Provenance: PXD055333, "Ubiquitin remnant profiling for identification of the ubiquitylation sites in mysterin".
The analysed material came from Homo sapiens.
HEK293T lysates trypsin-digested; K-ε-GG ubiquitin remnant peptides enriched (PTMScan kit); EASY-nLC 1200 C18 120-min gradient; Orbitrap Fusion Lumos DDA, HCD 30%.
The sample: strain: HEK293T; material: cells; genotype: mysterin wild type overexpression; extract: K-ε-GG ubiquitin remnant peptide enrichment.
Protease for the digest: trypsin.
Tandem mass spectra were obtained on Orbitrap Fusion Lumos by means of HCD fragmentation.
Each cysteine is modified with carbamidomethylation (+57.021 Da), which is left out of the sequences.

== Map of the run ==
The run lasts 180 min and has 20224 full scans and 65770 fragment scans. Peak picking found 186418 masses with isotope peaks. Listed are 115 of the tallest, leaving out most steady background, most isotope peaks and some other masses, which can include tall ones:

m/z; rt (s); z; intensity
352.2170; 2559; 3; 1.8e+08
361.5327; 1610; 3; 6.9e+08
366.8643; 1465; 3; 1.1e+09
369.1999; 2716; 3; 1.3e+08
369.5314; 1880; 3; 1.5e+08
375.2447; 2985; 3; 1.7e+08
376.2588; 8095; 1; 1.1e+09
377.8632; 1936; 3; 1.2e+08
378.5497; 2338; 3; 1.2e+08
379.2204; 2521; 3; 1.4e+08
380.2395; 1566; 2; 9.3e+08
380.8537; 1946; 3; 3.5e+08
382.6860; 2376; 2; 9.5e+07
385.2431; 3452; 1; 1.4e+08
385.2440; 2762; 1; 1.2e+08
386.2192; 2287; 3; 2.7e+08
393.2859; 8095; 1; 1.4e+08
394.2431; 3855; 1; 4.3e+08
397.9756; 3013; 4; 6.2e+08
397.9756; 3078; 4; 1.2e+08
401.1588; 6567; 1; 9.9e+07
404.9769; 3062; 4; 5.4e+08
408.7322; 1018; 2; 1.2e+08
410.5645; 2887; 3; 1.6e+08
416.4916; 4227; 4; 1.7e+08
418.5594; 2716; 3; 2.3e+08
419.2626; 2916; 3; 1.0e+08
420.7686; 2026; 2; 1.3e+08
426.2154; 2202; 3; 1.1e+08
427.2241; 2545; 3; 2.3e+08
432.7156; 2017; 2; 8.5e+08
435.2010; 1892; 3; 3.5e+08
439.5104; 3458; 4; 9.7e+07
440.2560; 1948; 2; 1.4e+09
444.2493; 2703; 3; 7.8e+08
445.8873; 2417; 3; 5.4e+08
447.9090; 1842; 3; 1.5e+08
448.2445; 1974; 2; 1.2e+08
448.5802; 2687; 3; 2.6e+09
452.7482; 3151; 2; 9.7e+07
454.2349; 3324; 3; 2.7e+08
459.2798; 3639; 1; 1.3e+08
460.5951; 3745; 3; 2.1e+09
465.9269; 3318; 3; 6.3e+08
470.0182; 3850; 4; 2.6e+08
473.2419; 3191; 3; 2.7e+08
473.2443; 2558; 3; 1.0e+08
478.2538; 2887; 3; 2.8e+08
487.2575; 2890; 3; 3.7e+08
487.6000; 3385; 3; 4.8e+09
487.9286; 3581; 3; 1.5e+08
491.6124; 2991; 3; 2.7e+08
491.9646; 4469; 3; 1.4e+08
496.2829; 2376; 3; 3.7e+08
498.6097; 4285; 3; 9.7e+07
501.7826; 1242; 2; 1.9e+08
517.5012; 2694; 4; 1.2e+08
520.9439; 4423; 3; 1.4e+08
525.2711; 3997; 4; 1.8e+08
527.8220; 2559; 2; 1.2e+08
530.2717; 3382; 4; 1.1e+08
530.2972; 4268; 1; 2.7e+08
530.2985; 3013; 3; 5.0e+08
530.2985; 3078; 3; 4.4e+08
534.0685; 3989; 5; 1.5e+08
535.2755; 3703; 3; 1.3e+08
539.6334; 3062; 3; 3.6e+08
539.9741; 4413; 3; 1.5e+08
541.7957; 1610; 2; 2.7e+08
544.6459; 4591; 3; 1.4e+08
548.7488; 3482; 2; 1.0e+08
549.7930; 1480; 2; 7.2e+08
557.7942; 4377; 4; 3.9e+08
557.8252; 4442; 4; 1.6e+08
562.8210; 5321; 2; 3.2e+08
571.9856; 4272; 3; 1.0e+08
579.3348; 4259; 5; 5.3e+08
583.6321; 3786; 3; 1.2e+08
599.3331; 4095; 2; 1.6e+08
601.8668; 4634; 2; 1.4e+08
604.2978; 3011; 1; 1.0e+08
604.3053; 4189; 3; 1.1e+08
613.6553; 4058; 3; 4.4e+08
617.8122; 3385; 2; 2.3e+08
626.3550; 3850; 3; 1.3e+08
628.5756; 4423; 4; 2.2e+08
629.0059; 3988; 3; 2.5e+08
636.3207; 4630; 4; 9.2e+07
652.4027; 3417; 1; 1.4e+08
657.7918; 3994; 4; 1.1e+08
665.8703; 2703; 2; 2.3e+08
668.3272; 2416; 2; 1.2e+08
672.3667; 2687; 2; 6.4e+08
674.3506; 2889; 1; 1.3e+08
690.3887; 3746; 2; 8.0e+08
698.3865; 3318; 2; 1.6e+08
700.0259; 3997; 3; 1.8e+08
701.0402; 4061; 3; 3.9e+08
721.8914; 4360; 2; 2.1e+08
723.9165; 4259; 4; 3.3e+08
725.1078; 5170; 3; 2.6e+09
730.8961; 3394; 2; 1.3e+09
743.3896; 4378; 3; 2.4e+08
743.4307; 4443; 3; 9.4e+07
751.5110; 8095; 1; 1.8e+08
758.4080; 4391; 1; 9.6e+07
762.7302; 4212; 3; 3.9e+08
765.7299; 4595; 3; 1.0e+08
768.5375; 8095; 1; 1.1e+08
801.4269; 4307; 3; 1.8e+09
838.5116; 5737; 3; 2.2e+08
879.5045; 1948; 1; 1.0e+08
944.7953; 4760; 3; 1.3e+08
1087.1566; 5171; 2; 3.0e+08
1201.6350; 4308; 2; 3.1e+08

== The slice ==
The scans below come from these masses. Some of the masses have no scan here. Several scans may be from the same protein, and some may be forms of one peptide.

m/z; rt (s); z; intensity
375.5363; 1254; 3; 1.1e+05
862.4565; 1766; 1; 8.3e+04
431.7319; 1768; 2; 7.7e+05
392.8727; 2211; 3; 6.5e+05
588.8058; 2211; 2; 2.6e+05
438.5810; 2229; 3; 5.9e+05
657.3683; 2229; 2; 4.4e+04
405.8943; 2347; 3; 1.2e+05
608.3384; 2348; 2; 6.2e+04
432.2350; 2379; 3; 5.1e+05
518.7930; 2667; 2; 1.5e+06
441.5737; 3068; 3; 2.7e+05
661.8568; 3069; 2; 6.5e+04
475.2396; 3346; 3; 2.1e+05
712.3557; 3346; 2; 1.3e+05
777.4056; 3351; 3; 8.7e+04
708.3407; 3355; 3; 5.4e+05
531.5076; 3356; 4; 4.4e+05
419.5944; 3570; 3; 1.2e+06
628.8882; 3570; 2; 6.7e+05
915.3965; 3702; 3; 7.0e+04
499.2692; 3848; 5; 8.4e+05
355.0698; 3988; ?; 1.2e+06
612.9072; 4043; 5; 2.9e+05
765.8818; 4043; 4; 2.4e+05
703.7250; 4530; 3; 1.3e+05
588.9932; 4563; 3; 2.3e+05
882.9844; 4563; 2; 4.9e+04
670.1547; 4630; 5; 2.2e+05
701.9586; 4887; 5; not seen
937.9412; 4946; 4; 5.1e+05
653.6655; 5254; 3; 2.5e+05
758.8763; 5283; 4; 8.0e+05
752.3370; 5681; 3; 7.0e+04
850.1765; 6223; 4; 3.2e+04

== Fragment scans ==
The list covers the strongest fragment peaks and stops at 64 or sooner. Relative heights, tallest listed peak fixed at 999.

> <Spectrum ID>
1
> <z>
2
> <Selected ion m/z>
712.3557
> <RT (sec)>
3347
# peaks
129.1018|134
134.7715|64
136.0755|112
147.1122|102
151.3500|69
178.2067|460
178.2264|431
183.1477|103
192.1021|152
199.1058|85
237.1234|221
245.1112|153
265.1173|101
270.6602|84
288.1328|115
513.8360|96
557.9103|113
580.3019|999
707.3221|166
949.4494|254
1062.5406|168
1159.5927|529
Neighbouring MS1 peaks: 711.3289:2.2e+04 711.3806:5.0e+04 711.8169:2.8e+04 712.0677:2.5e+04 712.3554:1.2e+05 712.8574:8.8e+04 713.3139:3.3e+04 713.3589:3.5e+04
Annotated peaks: 147.11 is y1, 707.32 is y5, 949.45 is y6, 1062.54 is y7, 1159.59 is y8, 580.30 is y8(2+), 265.12 is b2, 129.10 is y1-H2O, 237.12 is a2, 199.11 is int. TP, 136.08 is Y immonium
Match: YTPLK[+114.0429]ENWMK (prob. 0.99)

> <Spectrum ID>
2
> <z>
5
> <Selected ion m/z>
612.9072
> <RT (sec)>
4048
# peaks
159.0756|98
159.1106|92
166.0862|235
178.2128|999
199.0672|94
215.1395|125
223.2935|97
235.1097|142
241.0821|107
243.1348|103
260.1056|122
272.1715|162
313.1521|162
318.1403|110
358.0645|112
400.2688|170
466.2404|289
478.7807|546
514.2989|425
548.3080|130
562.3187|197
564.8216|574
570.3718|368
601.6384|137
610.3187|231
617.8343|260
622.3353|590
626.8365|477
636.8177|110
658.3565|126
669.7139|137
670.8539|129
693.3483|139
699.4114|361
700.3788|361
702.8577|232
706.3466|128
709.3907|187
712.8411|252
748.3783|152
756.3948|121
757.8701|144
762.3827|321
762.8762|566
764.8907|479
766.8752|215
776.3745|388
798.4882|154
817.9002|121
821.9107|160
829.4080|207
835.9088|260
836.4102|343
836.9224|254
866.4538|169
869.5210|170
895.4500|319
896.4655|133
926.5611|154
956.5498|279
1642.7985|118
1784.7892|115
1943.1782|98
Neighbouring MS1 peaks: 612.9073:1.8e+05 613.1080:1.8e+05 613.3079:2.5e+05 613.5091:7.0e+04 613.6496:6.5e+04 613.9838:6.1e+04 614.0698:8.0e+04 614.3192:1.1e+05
Annotated peaks: 272.17 is y2, 400.27 is y3, 570.37 is y5, 699.41 is y6, 798.49 is y7, 869.52 is y8, 956.55 is y9, 478.78 is y9(2+), 514.30 is y10(2+), 564.82 is y11(2+), 622.34 is y12(2+), 766.88 is y14(2+), 159.08 is b2, 562.32 is b10(2+), 626.84 is b11(2+), 700.38 is b12(2+), 764.89 is b13(2+), 829.41 is b14(2+), 693.35 is y13-H2O(2+), 757.87 is y14-H2O(2+), 617.83 is b11-H2O(2+), 215.14 is int. IE-CO, 243.13 is int. IE
Match: GTGK[+114.0429]ERPGLIEFEECDTASAVEGIKPR (prob. 0.99)

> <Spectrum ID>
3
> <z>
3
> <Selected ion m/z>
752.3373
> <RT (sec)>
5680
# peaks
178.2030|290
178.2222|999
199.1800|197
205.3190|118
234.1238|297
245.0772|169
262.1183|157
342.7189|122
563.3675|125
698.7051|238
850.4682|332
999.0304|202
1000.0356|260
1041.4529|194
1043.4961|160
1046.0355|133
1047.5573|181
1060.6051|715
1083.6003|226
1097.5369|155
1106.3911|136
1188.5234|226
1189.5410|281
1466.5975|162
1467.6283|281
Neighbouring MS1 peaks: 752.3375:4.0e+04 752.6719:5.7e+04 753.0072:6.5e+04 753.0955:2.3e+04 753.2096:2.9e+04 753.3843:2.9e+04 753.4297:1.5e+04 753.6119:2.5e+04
Annotated peaks: 1041.45 is y7, 1188.52 is y8, 1466.60 is y10, 262.12 is b2, 234.12 is a2
Match: NFDEALVDYFCDEFK[+114.0429]TK (prob. 0.70); or NFDEALVDYFCDEFKTK[+114.0429] (prob. 0.15)
Positional isomers that this scan does not fully resolve.

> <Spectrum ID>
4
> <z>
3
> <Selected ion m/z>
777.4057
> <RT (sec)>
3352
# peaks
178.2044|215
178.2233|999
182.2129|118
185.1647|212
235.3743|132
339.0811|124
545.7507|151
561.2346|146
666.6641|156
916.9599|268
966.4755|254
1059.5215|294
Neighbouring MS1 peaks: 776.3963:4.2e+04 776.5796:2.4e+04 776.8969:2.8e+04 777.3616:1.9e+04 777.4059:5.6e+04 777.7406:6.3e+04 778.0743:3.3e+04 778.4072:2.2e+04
Annotated peaks: 916.96 is y16(2+), 966.48 is y17(2+), 1059.52 is y18(2+), 185.16 is a2
Match: VIWVK[+114.0429]TPKPGYPSSEEPSSK (prob. 0.25); or VIWVKTPKPGYPSSEEPSSK[+114.0429] (prob. 0.20); or VIWVKTPK[+114.0429]PGYPSSEEPSSK (prob. 0.10); or none of these (prob. 0.45)
Positional isomers that this scan does not fully resolve.

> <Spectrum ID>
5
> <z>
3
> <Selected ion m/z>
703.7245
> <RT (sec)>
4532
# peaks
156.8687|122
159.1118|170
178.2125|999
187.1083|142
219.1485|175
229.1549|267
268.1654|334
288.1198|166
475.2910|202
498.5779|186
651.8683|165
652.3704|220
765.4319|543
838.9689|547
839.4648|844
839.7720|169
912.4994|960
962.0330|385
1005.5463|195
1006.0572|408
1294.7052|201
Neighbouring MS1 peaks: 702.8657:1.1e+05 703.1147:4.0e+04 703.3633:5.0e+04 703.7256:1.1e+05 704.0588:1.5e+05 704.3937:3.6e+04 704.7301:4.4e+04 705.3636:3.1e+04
Annotated peaks: 651.87 is y10(2+), 765.43 is y13(2+), 838.97 is y14(2+), 912.50 is y15(2+), 962.03 is y16(2+), 1005.55 is y17(2+), 187.11 is b2, 268.17 is b3-H2O, 159.11 is a2, 652.37 is y10(2+) isotope, 839.46 is y14(2+) isotope
Match: VSVFFGGLSIK[+114.0429]KDEEVLK (prob. 0.35); or VSVFFGGLSIKK[+114.0429]DEEVLK (prob. 0.35); or VSVFFGGLSIKKDEEVLK[+114.0429] (prob. 0.15)
Positional isomers that this scan does not fully resolve.

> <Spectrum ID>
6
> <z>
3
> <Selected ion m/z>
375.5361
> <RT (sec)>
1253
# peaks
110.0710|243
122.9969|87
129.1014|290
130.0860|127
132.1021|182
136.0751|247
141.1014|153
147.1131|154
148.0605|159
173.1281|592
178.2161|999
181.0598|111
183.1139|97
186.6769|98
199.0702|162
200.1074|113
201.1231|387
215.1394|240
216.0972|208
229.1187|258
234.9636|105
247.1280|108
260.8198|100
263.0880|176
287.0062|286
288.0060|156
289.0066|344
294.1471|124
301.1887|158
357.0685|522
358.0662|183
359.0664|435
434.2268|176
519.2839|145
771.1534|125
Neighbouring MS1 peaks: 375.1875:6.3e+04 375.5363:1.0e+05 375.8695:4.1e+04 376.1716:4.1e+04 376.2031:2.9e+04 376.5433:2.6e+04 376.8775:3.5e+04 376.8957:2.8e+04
Annotated peaks: no assignments
Match: unknown

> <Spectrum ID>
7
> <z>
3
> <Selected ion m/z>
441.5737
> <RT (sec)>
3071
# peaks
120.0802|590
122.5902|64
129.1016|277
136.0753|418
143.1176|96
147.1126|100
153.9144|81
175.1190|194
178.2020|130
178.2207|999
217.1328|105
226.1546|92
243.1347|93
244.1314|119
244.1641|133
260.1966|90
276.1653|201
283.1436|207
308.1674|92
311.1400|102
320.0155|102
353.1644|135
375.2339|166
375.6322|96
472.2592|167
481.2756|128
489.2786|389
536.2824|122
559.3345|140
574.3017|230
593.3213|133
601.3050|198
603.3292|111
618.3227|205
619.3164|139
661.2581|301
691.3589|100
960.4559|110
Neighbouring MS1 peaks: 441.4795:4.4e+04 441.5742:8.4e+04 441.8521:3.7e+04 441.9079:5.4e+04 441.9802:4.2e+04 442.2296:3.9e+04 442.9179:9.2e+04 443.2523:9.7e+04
Annotated peaks: 175.12 is y1, 276.17 is y2, 375.23 is y3, 489.28 is y4, 618.32 is y5, 472.26 is y4-NH3, 601.31 is y5-NH3, 574.30 is b4-H2O, 120.08 is F immonium
Match: TK[+114.0429]FTIENVTR (prob. 0.99)

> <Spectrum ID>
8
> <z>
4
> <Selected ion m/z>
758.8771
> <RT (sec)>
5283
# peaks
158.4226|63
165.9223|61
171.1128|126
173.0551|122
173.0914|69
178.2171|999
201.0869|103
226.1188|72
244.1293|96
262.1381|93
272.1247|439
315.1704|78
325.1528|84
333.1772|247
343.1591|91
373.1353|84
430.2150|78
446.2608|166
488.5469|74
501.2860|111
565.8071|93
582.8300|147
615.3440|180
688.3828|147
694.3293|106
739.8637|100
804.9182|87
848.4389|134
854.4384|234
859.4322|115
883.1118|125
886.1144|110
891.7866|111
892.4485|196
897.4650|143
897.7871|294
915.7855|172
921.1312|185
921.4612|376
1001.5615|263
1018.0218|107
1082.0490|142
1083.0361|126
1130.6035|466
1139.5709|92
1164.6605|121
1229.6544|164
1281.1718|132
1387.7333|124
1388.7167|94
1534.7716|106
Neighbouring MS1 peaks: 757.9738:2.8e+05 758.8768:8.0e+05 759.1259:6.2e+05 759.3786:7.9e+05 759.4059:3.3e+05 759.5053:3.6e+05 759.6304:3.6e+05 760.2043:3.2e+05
Annotated peaks: 262.14 is y2, 333.18 is y3, 446.26 is y4, 688.38 is y6, 1001.56 is y8, 501.29 is y8(2+), 1130.60 is y9, 565.81 is y9(2+), 1229.65 is y10, 615.34 is y10(2+), 1387.73 is y12, 1082.05 is y18(2+), 1281.17 is y22(2+), 854.44 is y22(3+), 897.47 is y23(3+), 921.13 is y24(3+), 173.06 is b2, 272.12 is b3, 343.16 is b4, 315.17 is y3-H2O, 325.15 is b4-H2O, 244.13 is a3, 171.11 is int. VA, 173.09 is int. AE-CO, 201.09 is int. AE, 373.14 is int. AEGD, 921.46 is y24(3+) isotope
Match: GDVAEGDLIEHFSQFGTVEK[+114.0429]AEIIADK (prob. 0.99)

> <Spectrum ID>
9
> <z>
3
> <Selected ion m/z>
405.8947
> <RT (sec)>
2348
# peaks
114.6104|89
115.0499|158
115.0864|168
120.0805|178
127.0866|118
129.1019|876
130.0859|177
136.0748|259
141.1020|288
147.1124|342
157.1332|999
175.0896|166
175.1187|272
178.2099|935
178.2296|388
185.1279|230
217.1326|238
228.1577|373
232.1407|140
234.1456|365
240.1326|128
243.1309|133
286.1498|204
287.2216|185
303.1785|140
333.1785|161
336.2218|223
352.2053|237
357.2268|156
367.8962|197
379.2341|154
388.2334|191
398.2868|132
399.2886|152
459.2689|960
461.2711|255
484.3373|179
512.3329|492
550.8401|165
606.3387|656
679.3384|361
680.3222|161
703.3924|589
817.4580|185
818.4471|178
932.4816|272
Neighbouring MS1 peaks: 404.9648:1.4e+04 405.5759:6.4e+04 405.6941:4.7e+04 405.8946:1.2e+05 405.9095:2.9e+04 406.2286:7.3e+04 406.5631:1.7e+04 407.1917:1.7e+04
Annotated peaks: 147.11 is y1, 234.15 is y2, 461.27 is y4, 352.21 is y5(2+), 817.46 is y6, 932.48 is y7, 185.13 is b2, 129.10 is y1-H2O, 130.09 is y1-NH3, 157.13 is a2
Match: AIVDNK[+114.0429]NLSK (prob. 0.99)

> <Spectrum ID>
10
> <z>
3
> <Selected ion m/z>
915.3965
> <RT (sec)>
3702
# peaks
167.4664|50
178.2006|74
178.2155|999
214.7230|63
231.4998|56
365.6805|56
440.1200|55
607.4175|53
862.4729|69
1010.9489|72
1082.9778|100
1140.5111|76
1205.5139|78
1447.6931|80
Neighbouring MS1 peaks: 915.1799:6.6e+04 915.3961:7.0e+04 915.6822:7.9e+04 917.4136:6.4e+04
Annotated peaks: 1010.95 is y16(2+), 1082.98 is y18(2+), 1140.51 is y19(2+)
Match: TSFEDGSGECEVFCK[+114.0429]NHPAPFSK (prob. 0.50); or TSFEDGSGECEVFCKNHPAPFSK[+114.0429] (prob. 0.05); or none of these (prob. 0.45)
Positional isomers that this scan does not fully resolve.

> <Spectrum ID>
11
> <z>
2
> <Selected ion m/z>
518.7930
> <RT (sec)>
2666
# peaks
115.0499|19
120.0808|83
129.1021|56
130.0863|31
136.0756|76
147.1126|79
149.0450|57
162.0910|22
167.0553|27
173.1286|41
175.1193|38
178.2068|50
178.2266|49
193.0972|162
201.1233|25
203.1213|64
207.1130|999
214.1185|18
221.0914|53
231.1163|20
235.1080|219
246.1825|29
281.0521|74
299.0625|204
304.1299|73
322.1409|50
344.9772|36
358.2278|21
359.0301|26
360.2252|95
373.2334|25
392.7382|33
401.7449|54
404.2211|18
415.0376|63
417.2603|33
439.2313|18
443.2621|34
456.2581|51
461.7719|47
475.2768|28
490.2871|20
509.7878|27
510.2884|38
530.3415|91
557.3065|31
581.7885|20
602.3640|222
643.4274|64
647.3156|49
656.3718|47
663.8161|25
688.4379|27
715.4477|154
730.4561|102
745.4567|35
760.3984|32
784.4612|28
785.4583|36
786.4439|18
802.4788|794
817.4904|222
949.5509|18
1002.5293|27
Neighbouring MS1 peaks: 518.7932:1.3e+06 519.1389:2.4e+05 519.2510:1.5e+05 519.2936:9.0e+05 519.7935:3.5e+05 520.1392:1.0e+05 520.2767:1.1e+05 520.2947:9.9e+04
Annotated peaks: 147.11 is y1, 246.18 is y2, 360.23 is y3, 602.36 is y4, 715.45 is y5, 358.23 is y5(2+), 802.48 is y6, 401.74 is y6(2+), 949.55 is y7, 475.28 is y7(2+), 235.11 is b2, 322.14 is b3, 129.10 is y1-H2O, 130.09 is y1-NH3, 784.46 is y6-H2O, 785.46 is y6-NH3, 392.74 is y6-H2O(2+), 304.13 is b3-H2O, 207.11 is a2, 509.79 is parent-H2O(2+), 173.13 is int. SL-CO, 201.12 is int. SL, 214.12 is int. NV, 443.26 is int. SLK[+114.0429], 456.26 is int. K[+114.0429]NV, 557.31 is int. SLK[+114.0429]N, 120.08 is F immonium
Match: SFSLK[+114.0429]NVK (prob. 0.99)

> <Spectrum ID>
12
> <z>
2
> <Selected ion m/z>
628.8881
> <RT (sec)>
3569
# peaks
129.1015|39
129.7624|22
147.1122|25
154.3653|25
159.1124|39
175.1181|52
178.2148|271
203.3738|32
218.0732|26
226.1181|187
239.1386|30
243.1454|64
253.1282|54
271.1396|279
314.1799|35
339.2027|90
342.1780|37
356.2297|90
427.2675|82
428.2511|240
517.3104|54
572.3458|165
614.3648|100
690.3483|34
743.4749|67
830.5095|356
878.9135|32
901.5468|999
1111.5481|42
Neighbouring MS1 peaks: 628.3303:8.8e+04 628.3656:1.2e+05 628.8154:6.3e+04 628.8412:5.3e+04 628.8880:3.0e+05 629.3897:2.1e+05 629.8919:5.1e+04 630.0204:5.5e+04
Annotated peaks: 175.12 is y1, 517.31 is y4, 743.47 is y6, 830.51 is y7, 901.55 is y8, 572.35 is y9(2+), 356.23 is b2, 427.27 is b3, 339.20 is b2-NH3, 314.18 is int. K[+114.0429]A
Match: LK[+114.0429]ASLLQLTR (prob. 0.99)

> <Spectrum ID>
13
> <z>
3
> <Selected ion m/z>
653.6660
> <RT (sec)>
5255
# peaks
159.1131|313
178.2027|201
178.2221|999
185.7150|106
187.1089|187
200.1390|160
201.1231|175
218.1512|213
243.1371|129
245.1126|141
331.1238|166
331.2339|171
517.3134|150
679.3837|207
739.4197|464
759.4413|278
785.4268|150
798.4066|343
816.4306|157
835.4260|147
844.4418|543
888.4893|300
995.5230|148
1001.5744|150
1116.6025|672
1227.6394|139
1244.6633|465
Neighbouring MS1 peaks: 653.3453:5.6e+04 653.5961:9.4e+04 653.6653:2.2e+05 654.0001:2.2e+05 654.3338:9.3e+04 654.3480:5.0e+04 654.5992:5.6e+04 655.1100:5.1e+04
Annotated peaks: 218.15 is y2, 331.23 is y3, 517.31 is y4, 759.44 is y5, 888.49 is y6, 1001.57 is y7, 1116.60 is y8, 1244.66 is y9, 679.38 is y10(2+), 844.44 is y14(2+), 200.14 is y2-H2O, 201.12 is y2-NH3, 1227.64 is y9-NH3, 835.43 is y14-H2O(2+), 331.12 is int. GSAD
Match: GDVGSADIQDLEK[+114.0429]WLAK (prob. 0.99)

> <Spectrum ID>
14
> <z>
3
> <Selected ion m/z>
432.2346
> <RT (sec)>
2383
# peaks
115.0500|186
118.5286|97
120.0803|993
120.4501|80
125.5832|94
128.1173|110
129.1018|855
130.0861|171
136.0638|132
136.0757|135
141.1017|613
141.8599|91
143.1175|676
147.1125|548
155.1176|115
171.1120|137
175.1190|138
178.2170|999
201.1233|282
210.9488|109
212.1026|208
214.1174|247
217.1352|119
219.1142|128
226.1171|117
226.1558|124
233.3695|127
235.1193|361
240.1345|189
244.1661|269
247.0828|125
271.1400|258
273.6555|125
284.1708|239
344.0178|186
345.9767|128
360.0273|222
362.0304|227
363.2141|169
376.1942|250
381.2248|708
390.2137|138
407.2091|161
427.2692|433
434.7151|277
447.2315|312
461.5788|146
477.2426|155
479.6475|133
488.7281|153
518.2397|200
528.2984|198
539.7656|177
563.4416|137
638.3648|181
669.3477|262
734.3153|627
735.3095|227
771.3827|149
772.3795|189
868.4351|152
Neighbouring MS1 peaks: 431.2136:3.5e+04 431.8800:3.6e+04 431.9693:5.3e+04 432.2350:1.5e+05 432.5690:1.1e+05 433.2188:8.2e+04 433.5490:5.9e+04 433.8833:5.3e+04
Annotated peaks: 147.11 is y1, 284.17 is y2, 381.22 is y3, 528.30 is y4, 771.38 is y6, 868.44 is y7, 434.72 is y7(2+), 427.27 is b3, 638.36 is b5, 129.10 is y1-H2O, 130.09 is y1-NH3, 363.21 is y3-H2O, 120.08 is F immonium
Match: K[+114.0429]LAPNEFPHK (prob. 0.99)

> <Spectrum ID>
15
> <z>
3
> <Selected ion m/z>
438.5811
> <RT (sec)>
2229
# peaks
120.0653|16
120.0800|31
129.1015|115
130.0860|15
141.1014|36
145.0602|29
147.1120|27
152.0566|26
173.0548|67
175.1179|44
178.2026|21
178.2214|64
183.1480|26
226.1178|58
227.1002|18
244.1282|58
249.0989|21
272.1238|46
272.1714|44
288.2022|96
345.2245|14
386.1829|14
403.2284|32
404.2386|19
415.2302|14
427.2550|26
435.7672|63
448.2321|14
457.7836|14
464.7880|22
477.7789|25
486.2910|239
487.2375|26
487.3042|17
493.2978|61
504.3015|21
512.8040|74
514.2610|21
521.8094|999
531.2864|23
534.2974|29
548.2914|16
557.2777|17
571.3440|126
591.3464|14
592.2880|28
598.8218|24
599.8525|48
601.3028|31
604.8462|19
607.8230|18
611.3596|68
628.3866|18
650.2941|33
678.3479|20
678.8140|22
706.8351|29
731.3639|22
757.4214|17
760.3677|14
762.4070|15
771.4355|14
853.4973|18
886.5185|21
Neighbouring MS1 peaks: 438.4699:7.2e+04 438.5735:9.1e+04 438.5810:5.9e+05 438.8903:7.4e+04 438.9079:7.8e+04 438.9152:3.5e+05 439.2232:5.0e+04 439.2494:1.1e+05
Annotated peaks: 175.12 is y1, 272.17 is y2, 628.39 is y5, 435.77 is y6(2+), 486.29 is y7(2+), 521.81 is y8(2+), 571.34 is y9(2+), 599.85 is y10(2+), 173.05 is b2, 272.12 is b3, 611.36 is y5-NH3, 853.50 is y6-NH3, 427.26 is y6-NH3(2+), 477.78 is y7-NH3(2+), 512.80 is y8-H2O(2+), 591.35 is y10-NH3(2+), 145.06 is a2, 244.13 is a3, 415.23 is int. ATK[+114.0429]
Match: DGVATK[+114.0429]SIRPR (prob. 0.99)

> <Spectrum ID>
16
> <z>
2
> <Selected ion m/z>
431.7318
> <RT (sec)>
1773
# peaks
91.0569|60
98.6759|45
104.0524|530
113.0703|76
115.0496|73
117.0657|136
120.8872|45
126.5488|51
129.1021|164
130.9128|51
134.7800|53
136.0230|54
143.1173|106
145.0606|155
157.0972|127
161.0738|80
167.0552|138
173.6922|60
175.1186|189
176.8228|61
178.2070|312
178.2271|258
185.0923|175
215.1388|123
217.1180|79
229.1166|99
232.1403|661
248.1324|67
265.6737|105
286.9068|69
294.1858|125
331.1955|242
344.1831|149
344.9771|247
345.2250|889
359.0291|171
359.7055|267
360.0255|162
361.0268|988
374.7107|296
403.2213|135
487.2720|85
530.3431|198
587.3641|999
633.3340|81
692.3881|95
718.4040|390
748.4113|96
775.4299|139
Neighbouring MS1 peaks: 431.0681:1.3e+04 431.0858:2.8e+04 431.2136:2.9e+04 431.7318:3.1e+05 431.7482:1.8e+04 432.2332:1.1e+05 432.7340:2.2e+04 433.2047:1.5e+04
Annotated peaks: 175.12 is y1, 232.14 is y2, 345.23 is y3, 587.36 is y4, 294.19 is y4(2+), 718.40 is y5, 359.71 is y5(2+), 775.43 is y6, 145.06 is b2, 117.07 is a2, 487.27 is int. MK[+114.0429]I, 104.05 is M immonium
Match: SGMK[+114.0429]IGR (prob. 0.99)

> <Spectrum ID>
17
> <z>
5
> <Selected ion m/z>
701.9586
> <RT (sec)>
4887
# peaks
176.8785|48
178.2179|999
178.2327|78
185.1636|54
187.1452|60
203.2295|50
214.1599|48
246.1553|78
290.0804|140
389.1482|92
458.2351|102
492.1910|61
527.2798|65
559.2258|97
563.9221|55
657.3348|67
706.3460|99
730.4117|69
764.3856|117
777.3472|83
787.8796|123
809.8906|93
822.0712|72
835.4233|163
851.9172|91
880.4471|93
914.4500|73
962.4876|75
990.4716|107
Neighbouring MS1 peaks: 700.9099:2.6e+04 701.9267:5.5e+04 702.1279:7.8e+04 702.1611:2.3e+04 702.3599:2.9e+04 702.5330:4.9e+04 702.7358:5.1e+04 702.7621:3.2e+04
Annotated peaks: 246.16 is y2, 458.24 is y4, 706.35 is y12(2+), 787.88 is y13(2+), 185.16 is a2
Match: VITFHK[+114.0429]KEPFELEAFYTNLHEVPYPDAR picked at isotope +1 (prob. 0.35); or VITFHKK[+114.0429]EPFELEAFYTNLHEVPYPDAR picked at isotope +1 (prob. 0.25); or none of these (prob. 0.40)
Positional isomers that this scan does not fully resolve.

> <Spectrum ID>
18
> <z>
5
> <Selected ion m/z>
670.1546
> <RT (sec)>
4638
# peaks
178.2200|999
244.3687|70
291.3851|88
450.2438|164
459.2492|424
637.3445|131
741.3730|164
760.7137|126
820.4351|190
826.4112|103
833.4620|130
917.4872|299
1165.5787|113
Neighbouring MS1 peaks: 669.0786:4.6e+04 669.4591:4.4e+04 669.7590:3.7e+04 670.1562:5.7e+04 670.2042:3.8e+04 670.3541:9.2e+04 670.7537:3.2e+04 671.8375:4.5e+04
Annotated peaks: 820.44 is y7, 917.49 is y8, 459.25 is y8(2+), 833.46 is b13(2+), 450.24 is y8-H2O(2+)
Match: K[+114.0429]LAPNEFPHKLYIQNYTSAVPGTCLTIR picked at isotope +1 (prob. 0.30); or KLAPNEFPHK[+114.0429]LYIQNYTSAVPGTCLTIR picked at isotope +1 (prob. 0.25); or none of these (prob. 0.45)
Positional isomers that this scan does not fully resolve.

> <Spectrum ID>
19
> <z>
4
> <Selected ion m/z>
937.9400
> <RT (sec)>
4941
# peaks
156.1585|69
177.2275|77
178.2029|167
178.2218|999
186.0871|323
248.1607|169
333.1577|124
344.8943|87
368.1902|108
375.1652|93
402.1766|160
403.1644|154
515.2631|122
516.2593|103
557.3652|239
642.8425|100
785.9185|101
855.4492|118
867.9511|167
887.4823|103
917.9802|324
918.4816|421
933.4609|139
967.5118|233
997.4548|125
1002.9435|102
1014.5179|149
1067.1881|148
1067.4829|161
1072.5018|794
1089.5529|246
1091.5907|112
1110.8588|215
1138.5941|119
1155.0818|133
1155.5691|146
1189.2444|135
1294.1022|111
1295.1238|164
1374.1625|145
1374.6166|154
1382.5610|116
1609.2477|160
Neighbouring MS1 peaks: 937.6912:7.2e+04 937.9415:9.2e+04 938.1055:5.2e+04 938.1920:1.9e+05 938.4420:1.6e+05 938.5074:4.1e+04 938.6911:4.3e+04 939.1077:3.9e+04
Annotated peaks: no assignments
Match: none found

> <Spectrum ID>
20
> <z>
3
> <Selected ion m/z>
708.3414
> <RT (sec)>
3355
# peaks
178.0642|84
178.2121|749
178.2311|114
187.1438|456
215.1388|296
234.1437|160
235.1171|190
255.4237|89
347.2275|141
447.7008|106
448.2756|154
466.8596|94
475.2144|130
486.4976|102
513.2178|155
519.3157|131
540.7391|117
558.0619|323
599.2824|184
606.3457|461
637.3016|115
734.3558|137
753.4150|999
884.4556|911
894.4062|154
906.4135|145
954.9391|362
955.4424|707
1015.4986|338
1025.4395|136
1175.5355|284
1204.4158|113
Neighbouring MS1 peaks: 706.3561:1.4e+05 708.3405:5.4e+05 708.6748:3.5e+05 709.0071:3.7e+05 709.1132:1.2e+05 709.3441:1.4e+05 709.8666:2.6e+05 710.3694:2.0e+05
Annotated peaks: 234.14 is y2, 347.23 is y3, 448.28 is y4, 519.32 is y5, 606.35 is y6, 753.42 is y7, 884.46 is y8, 1015.50 is y9, 1175.54 is y10, 906.41 is y14(2+), 954.94 is y15(2+), 215.14 is b2, 187.14 is a2, 235.12 is int. PH, 637.30 is int. HEK[+114.0429]Q, 734.36 is int. PHEK[+114.0429]Q, 955.44 is y15(2+) isotope
Match: LTPHEK[+114.0429]QCMMFSATLSK (prob. 0.99)

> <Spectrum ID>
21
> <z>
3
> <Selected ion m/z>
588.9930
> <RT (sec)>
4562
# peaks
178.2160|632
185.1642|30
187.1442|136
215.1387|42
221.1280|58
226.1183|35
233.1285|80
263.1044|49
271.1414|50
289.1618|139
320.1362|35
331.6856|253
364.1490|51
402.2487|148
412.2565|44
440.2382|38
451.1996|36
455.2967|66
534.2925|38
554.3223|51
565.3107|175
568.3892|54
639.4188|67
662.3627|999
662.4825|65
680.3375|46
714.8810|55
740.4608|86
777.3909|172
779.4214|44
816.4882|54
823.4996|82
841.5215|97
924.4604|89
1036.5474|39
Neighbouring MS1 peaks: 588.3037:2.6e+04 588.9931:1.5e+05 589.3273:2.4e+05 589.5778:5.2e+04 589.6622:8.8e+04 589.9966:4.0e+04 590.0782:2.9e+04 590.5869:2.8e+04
Annotated peaks: 289.16 is y3, 402.25 is y4, 565.31 is y5, 662.36 is y6, 331.69 is y6(2+), 777.39 is y7, 924.46 is y8, 455.30 is b3, 568.39 is b4, 639.42 is b5, 740.46 is b6, 841.52 is b7, 823.50 is b7-H2O, 412.26 is b7-H2O(2+), 263.10 is int. FD, 364.15 is int. TFD
Match: LK[+114.0429]VLATTFDPYLGGR (prob. 0.99)

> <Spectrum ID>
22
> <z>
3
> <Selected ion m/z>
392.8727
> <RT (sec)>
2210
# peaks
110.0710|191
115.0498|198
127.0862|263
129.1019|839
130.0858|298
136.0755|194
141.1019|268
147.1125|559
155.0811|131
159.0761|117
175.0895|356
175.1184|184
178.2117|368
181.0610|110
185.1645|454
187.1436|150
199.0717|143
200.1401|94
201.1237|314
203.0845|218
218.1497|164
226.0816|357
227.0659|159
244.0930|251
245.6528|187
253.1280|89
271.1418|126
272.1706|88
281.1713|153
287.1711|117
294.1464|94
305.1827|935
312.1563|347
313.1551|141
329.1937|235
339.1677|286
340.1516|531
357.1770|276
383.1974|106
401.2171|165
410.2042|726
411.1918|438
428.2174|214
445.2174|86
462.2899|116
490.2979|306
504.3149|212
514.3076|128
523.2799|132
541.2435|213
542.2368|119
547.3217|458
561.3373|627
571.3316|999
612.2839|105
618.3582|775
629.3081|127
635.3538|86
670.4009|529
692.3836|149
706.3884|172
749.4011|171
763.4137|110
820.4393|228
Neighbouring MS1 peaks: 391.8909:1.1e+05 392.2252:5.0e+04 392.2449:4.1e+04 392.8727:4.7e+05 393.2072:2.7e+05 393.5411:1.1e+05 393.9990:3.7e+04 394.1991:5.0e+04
Annotated peaks: 147.11 is y1, 218.15 is y2, 305.18 is y3, 547.32 is y4, 618.36 is y5, 749.40 is y6, 820.44 is y7, 244.09 is b2, 357.18 is b3, 428.22 is b4, 129.10 is y1-H2O, 130.09 is y1-NH3, 200.14 is y2-H2O, 201.12 is y2-NH3, 287.17 is y3-H2O, 226.08 is b2-H2O, 227.07 is b2-NH3, 339.17 is b3-H2O, 340.15 is b3-NH3, 410.20 is b4-H2O, 411.19 is b4-NH3, 541.24 is b5-H2O, 542.24 is b5-NH3, 612.28 is b6-H2O, 159.08 is int. SA, 175.09 is int. AM-CO, 203.08 is int. AM, 401.22 is int. AK[+114.0429]S
Match: QDIAMAK[+114.0429]SAK (prob. 0.99)

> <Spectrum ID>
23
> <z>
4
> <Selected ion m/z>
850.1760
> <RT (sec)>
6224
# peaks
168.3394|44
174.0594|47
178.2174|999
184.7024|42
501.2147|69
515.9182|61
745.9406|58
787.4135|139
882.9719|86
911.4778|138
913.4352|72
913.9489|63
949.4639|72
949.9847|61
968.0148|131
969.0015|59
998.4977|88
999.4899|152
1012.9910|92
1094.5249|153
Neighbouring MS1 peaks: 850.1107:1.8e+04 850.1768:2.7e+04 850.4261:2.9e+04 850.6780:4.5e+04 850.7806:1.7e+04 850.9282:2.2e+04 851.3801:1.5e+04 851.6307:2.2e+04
Annotated peaks: 787.41 is y6, 999.49 is y8, 913.44 is y15(2+), 1012.99 is y17(2+), 1094.52 is y18(2+), 174.06 is b1, 998.50 is b9
Match: [+42.0106]-MEGAKPTLQLVYQAVQALYHDPDPSGK[+114.0429]ER (prob. 0.90)

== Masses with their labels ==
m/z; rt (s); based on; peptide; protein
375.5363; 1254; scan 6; unlabelled; -
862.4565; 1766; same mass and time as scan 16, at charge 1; SGMK[+114.0429]IGR; RPS14
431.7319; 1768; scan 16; SGMK[+114.0429]IGR; RPS14
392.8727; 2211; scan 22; QDIAMAK[+114.0429]SAK; SRPRB
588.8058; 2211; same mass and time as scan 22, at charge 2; QDIAMAK[+114.0429]SAK; SRPRB
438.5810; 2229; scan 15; DGVATK[+114.0429]SIRPR; SLC43A1
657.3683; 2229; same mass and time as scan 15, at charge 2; DGVATK[+114.0429]SIRPR; SLC43A1
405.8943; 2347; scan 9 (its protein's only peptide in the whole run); AIVDNK[+114.0429]NLSK; DEPDC7 (rests on one peptide)
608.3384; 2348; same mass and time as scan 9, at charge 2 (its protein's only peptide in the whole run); AIVDNK[+114.0429]NLSK; DEPDC7 (rests on one peptide)
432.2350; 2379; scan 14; K[+114.0429]LAPNEFPHK; SNX27
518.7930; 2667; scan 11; SFSLK[+114.0429]NVK; DDX39A
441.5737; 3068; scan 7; TK[+114.0429]FTIENVTR; PNO1
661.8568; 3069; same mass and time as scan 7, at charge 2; TK[+114.0429]FTIENVTR; PNO1
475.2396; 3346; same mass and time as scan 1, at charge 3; YTPLK[+114.0429]ENWMK; PNO1
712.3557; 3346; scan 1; YTPLK[+114.0429]ENWMK; PNO1
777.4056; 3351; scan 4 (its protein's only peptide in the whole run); VIWVK[+114.0429]TPKPGYPSSEEPSSK (only a guess); FAM193B, if the peptide is right (rests on one peptide)
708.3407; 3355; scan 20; LTPHEK[+114.0429]QCMMFSATLSK; DDX39A
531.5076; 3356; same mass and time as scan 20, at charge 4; LTPHEK[+114.0429]QCMMFSATLSK; DDX39A
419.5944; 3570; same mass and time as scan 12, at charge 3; LK[+114.0429]ASLLQLTR; SPC24
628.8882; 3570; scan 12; LK[+114.0429]ASLLQLTR; SPC24
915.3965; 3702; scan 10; TSFEDGSGECEVFCK[+114.0429]NHPAPFSK (uncertain); HSPA4L, if the peptide is right
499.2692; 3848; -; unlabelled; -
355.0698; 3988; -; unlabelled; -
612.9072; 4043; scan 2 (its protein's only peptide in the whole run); GTGK[+114.0429]ERPGLIEFEECDTASAVEGIKPR; FCHO2 (rests on one peptide)
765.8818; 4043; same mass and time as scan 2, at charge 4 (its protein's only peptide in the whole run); GTGK[+114.0429]ERPGLIEFEECDTASAVEGIKPR; FCHO2 (rests on one peptide)
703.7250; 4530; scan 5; VSVFFGGLSIK[+114.0429]KDEEVLK (site uncertain); DDX39A
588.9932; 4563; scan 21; LK[+114.0429]VLATTFDPYLGGR; HSPA4L
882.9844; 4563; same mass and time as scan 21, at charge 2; LK[+114.0429]VLATTFDPYLGGR; HSPA4L
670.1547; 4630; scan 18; K[+114.0429]LAPNEFPHKLYIQNYTSAVPGTCLTIR picked at isotope +1 (only a guess); SNX27, if the peptide is right
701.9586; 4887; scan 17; VITFHK[+114.0429]KEPFELEAFYTNLHEVPYPDAR picked at isotope +1 (only a guess); HSPA4L, if the peptide is right
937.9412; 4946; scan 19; unlabelled; -
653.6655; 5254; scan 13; GDVGSADIQDLEK[+114.0429]WLAK; SRPRB
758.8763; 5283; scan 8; GDVAEGDLIEHFSQFGTVEK[+114.0429]AEIIADK; HNRNPA0
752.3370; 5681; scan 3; NFDEALVDYFCDEFK[+114.0429]TK (site uncertain); HSPA4L
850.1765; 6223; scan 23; [+42.0106]-MEGAKPTLQLVYQAVQALYHDPDPSGK[+114.0429]ER; TNPO3

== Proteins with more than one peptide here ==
- Scans 1 and 7: 2 peptides of RNA-binding protein PNO1 (PNO1, Q9NRX1). These scans cover residues 85-94 and 190-199 of its 252 residues.
- Scans 3 and 21: 2 peptides of Heat shock 70 kDa protein 4L (HSPA4L, O95757). These scans cover residues 220-251 of its 839 residues. Scans 10 and 17 may belong here too.
- Scans 5, 11 and 20: 3 peptides of ATP-dependent RNA helicase DDX39A (DDX39A, O00148). These scans cover residues 144-161, 183-190 and 216-232 of its 427 residues.
- Scans 13 and 22: 2 peptides of Signal recognition particle receptor subunit beta (SRPRB, Q9Y5M8). These scans cover residues 182-191 and 253-269 of its 271 residues.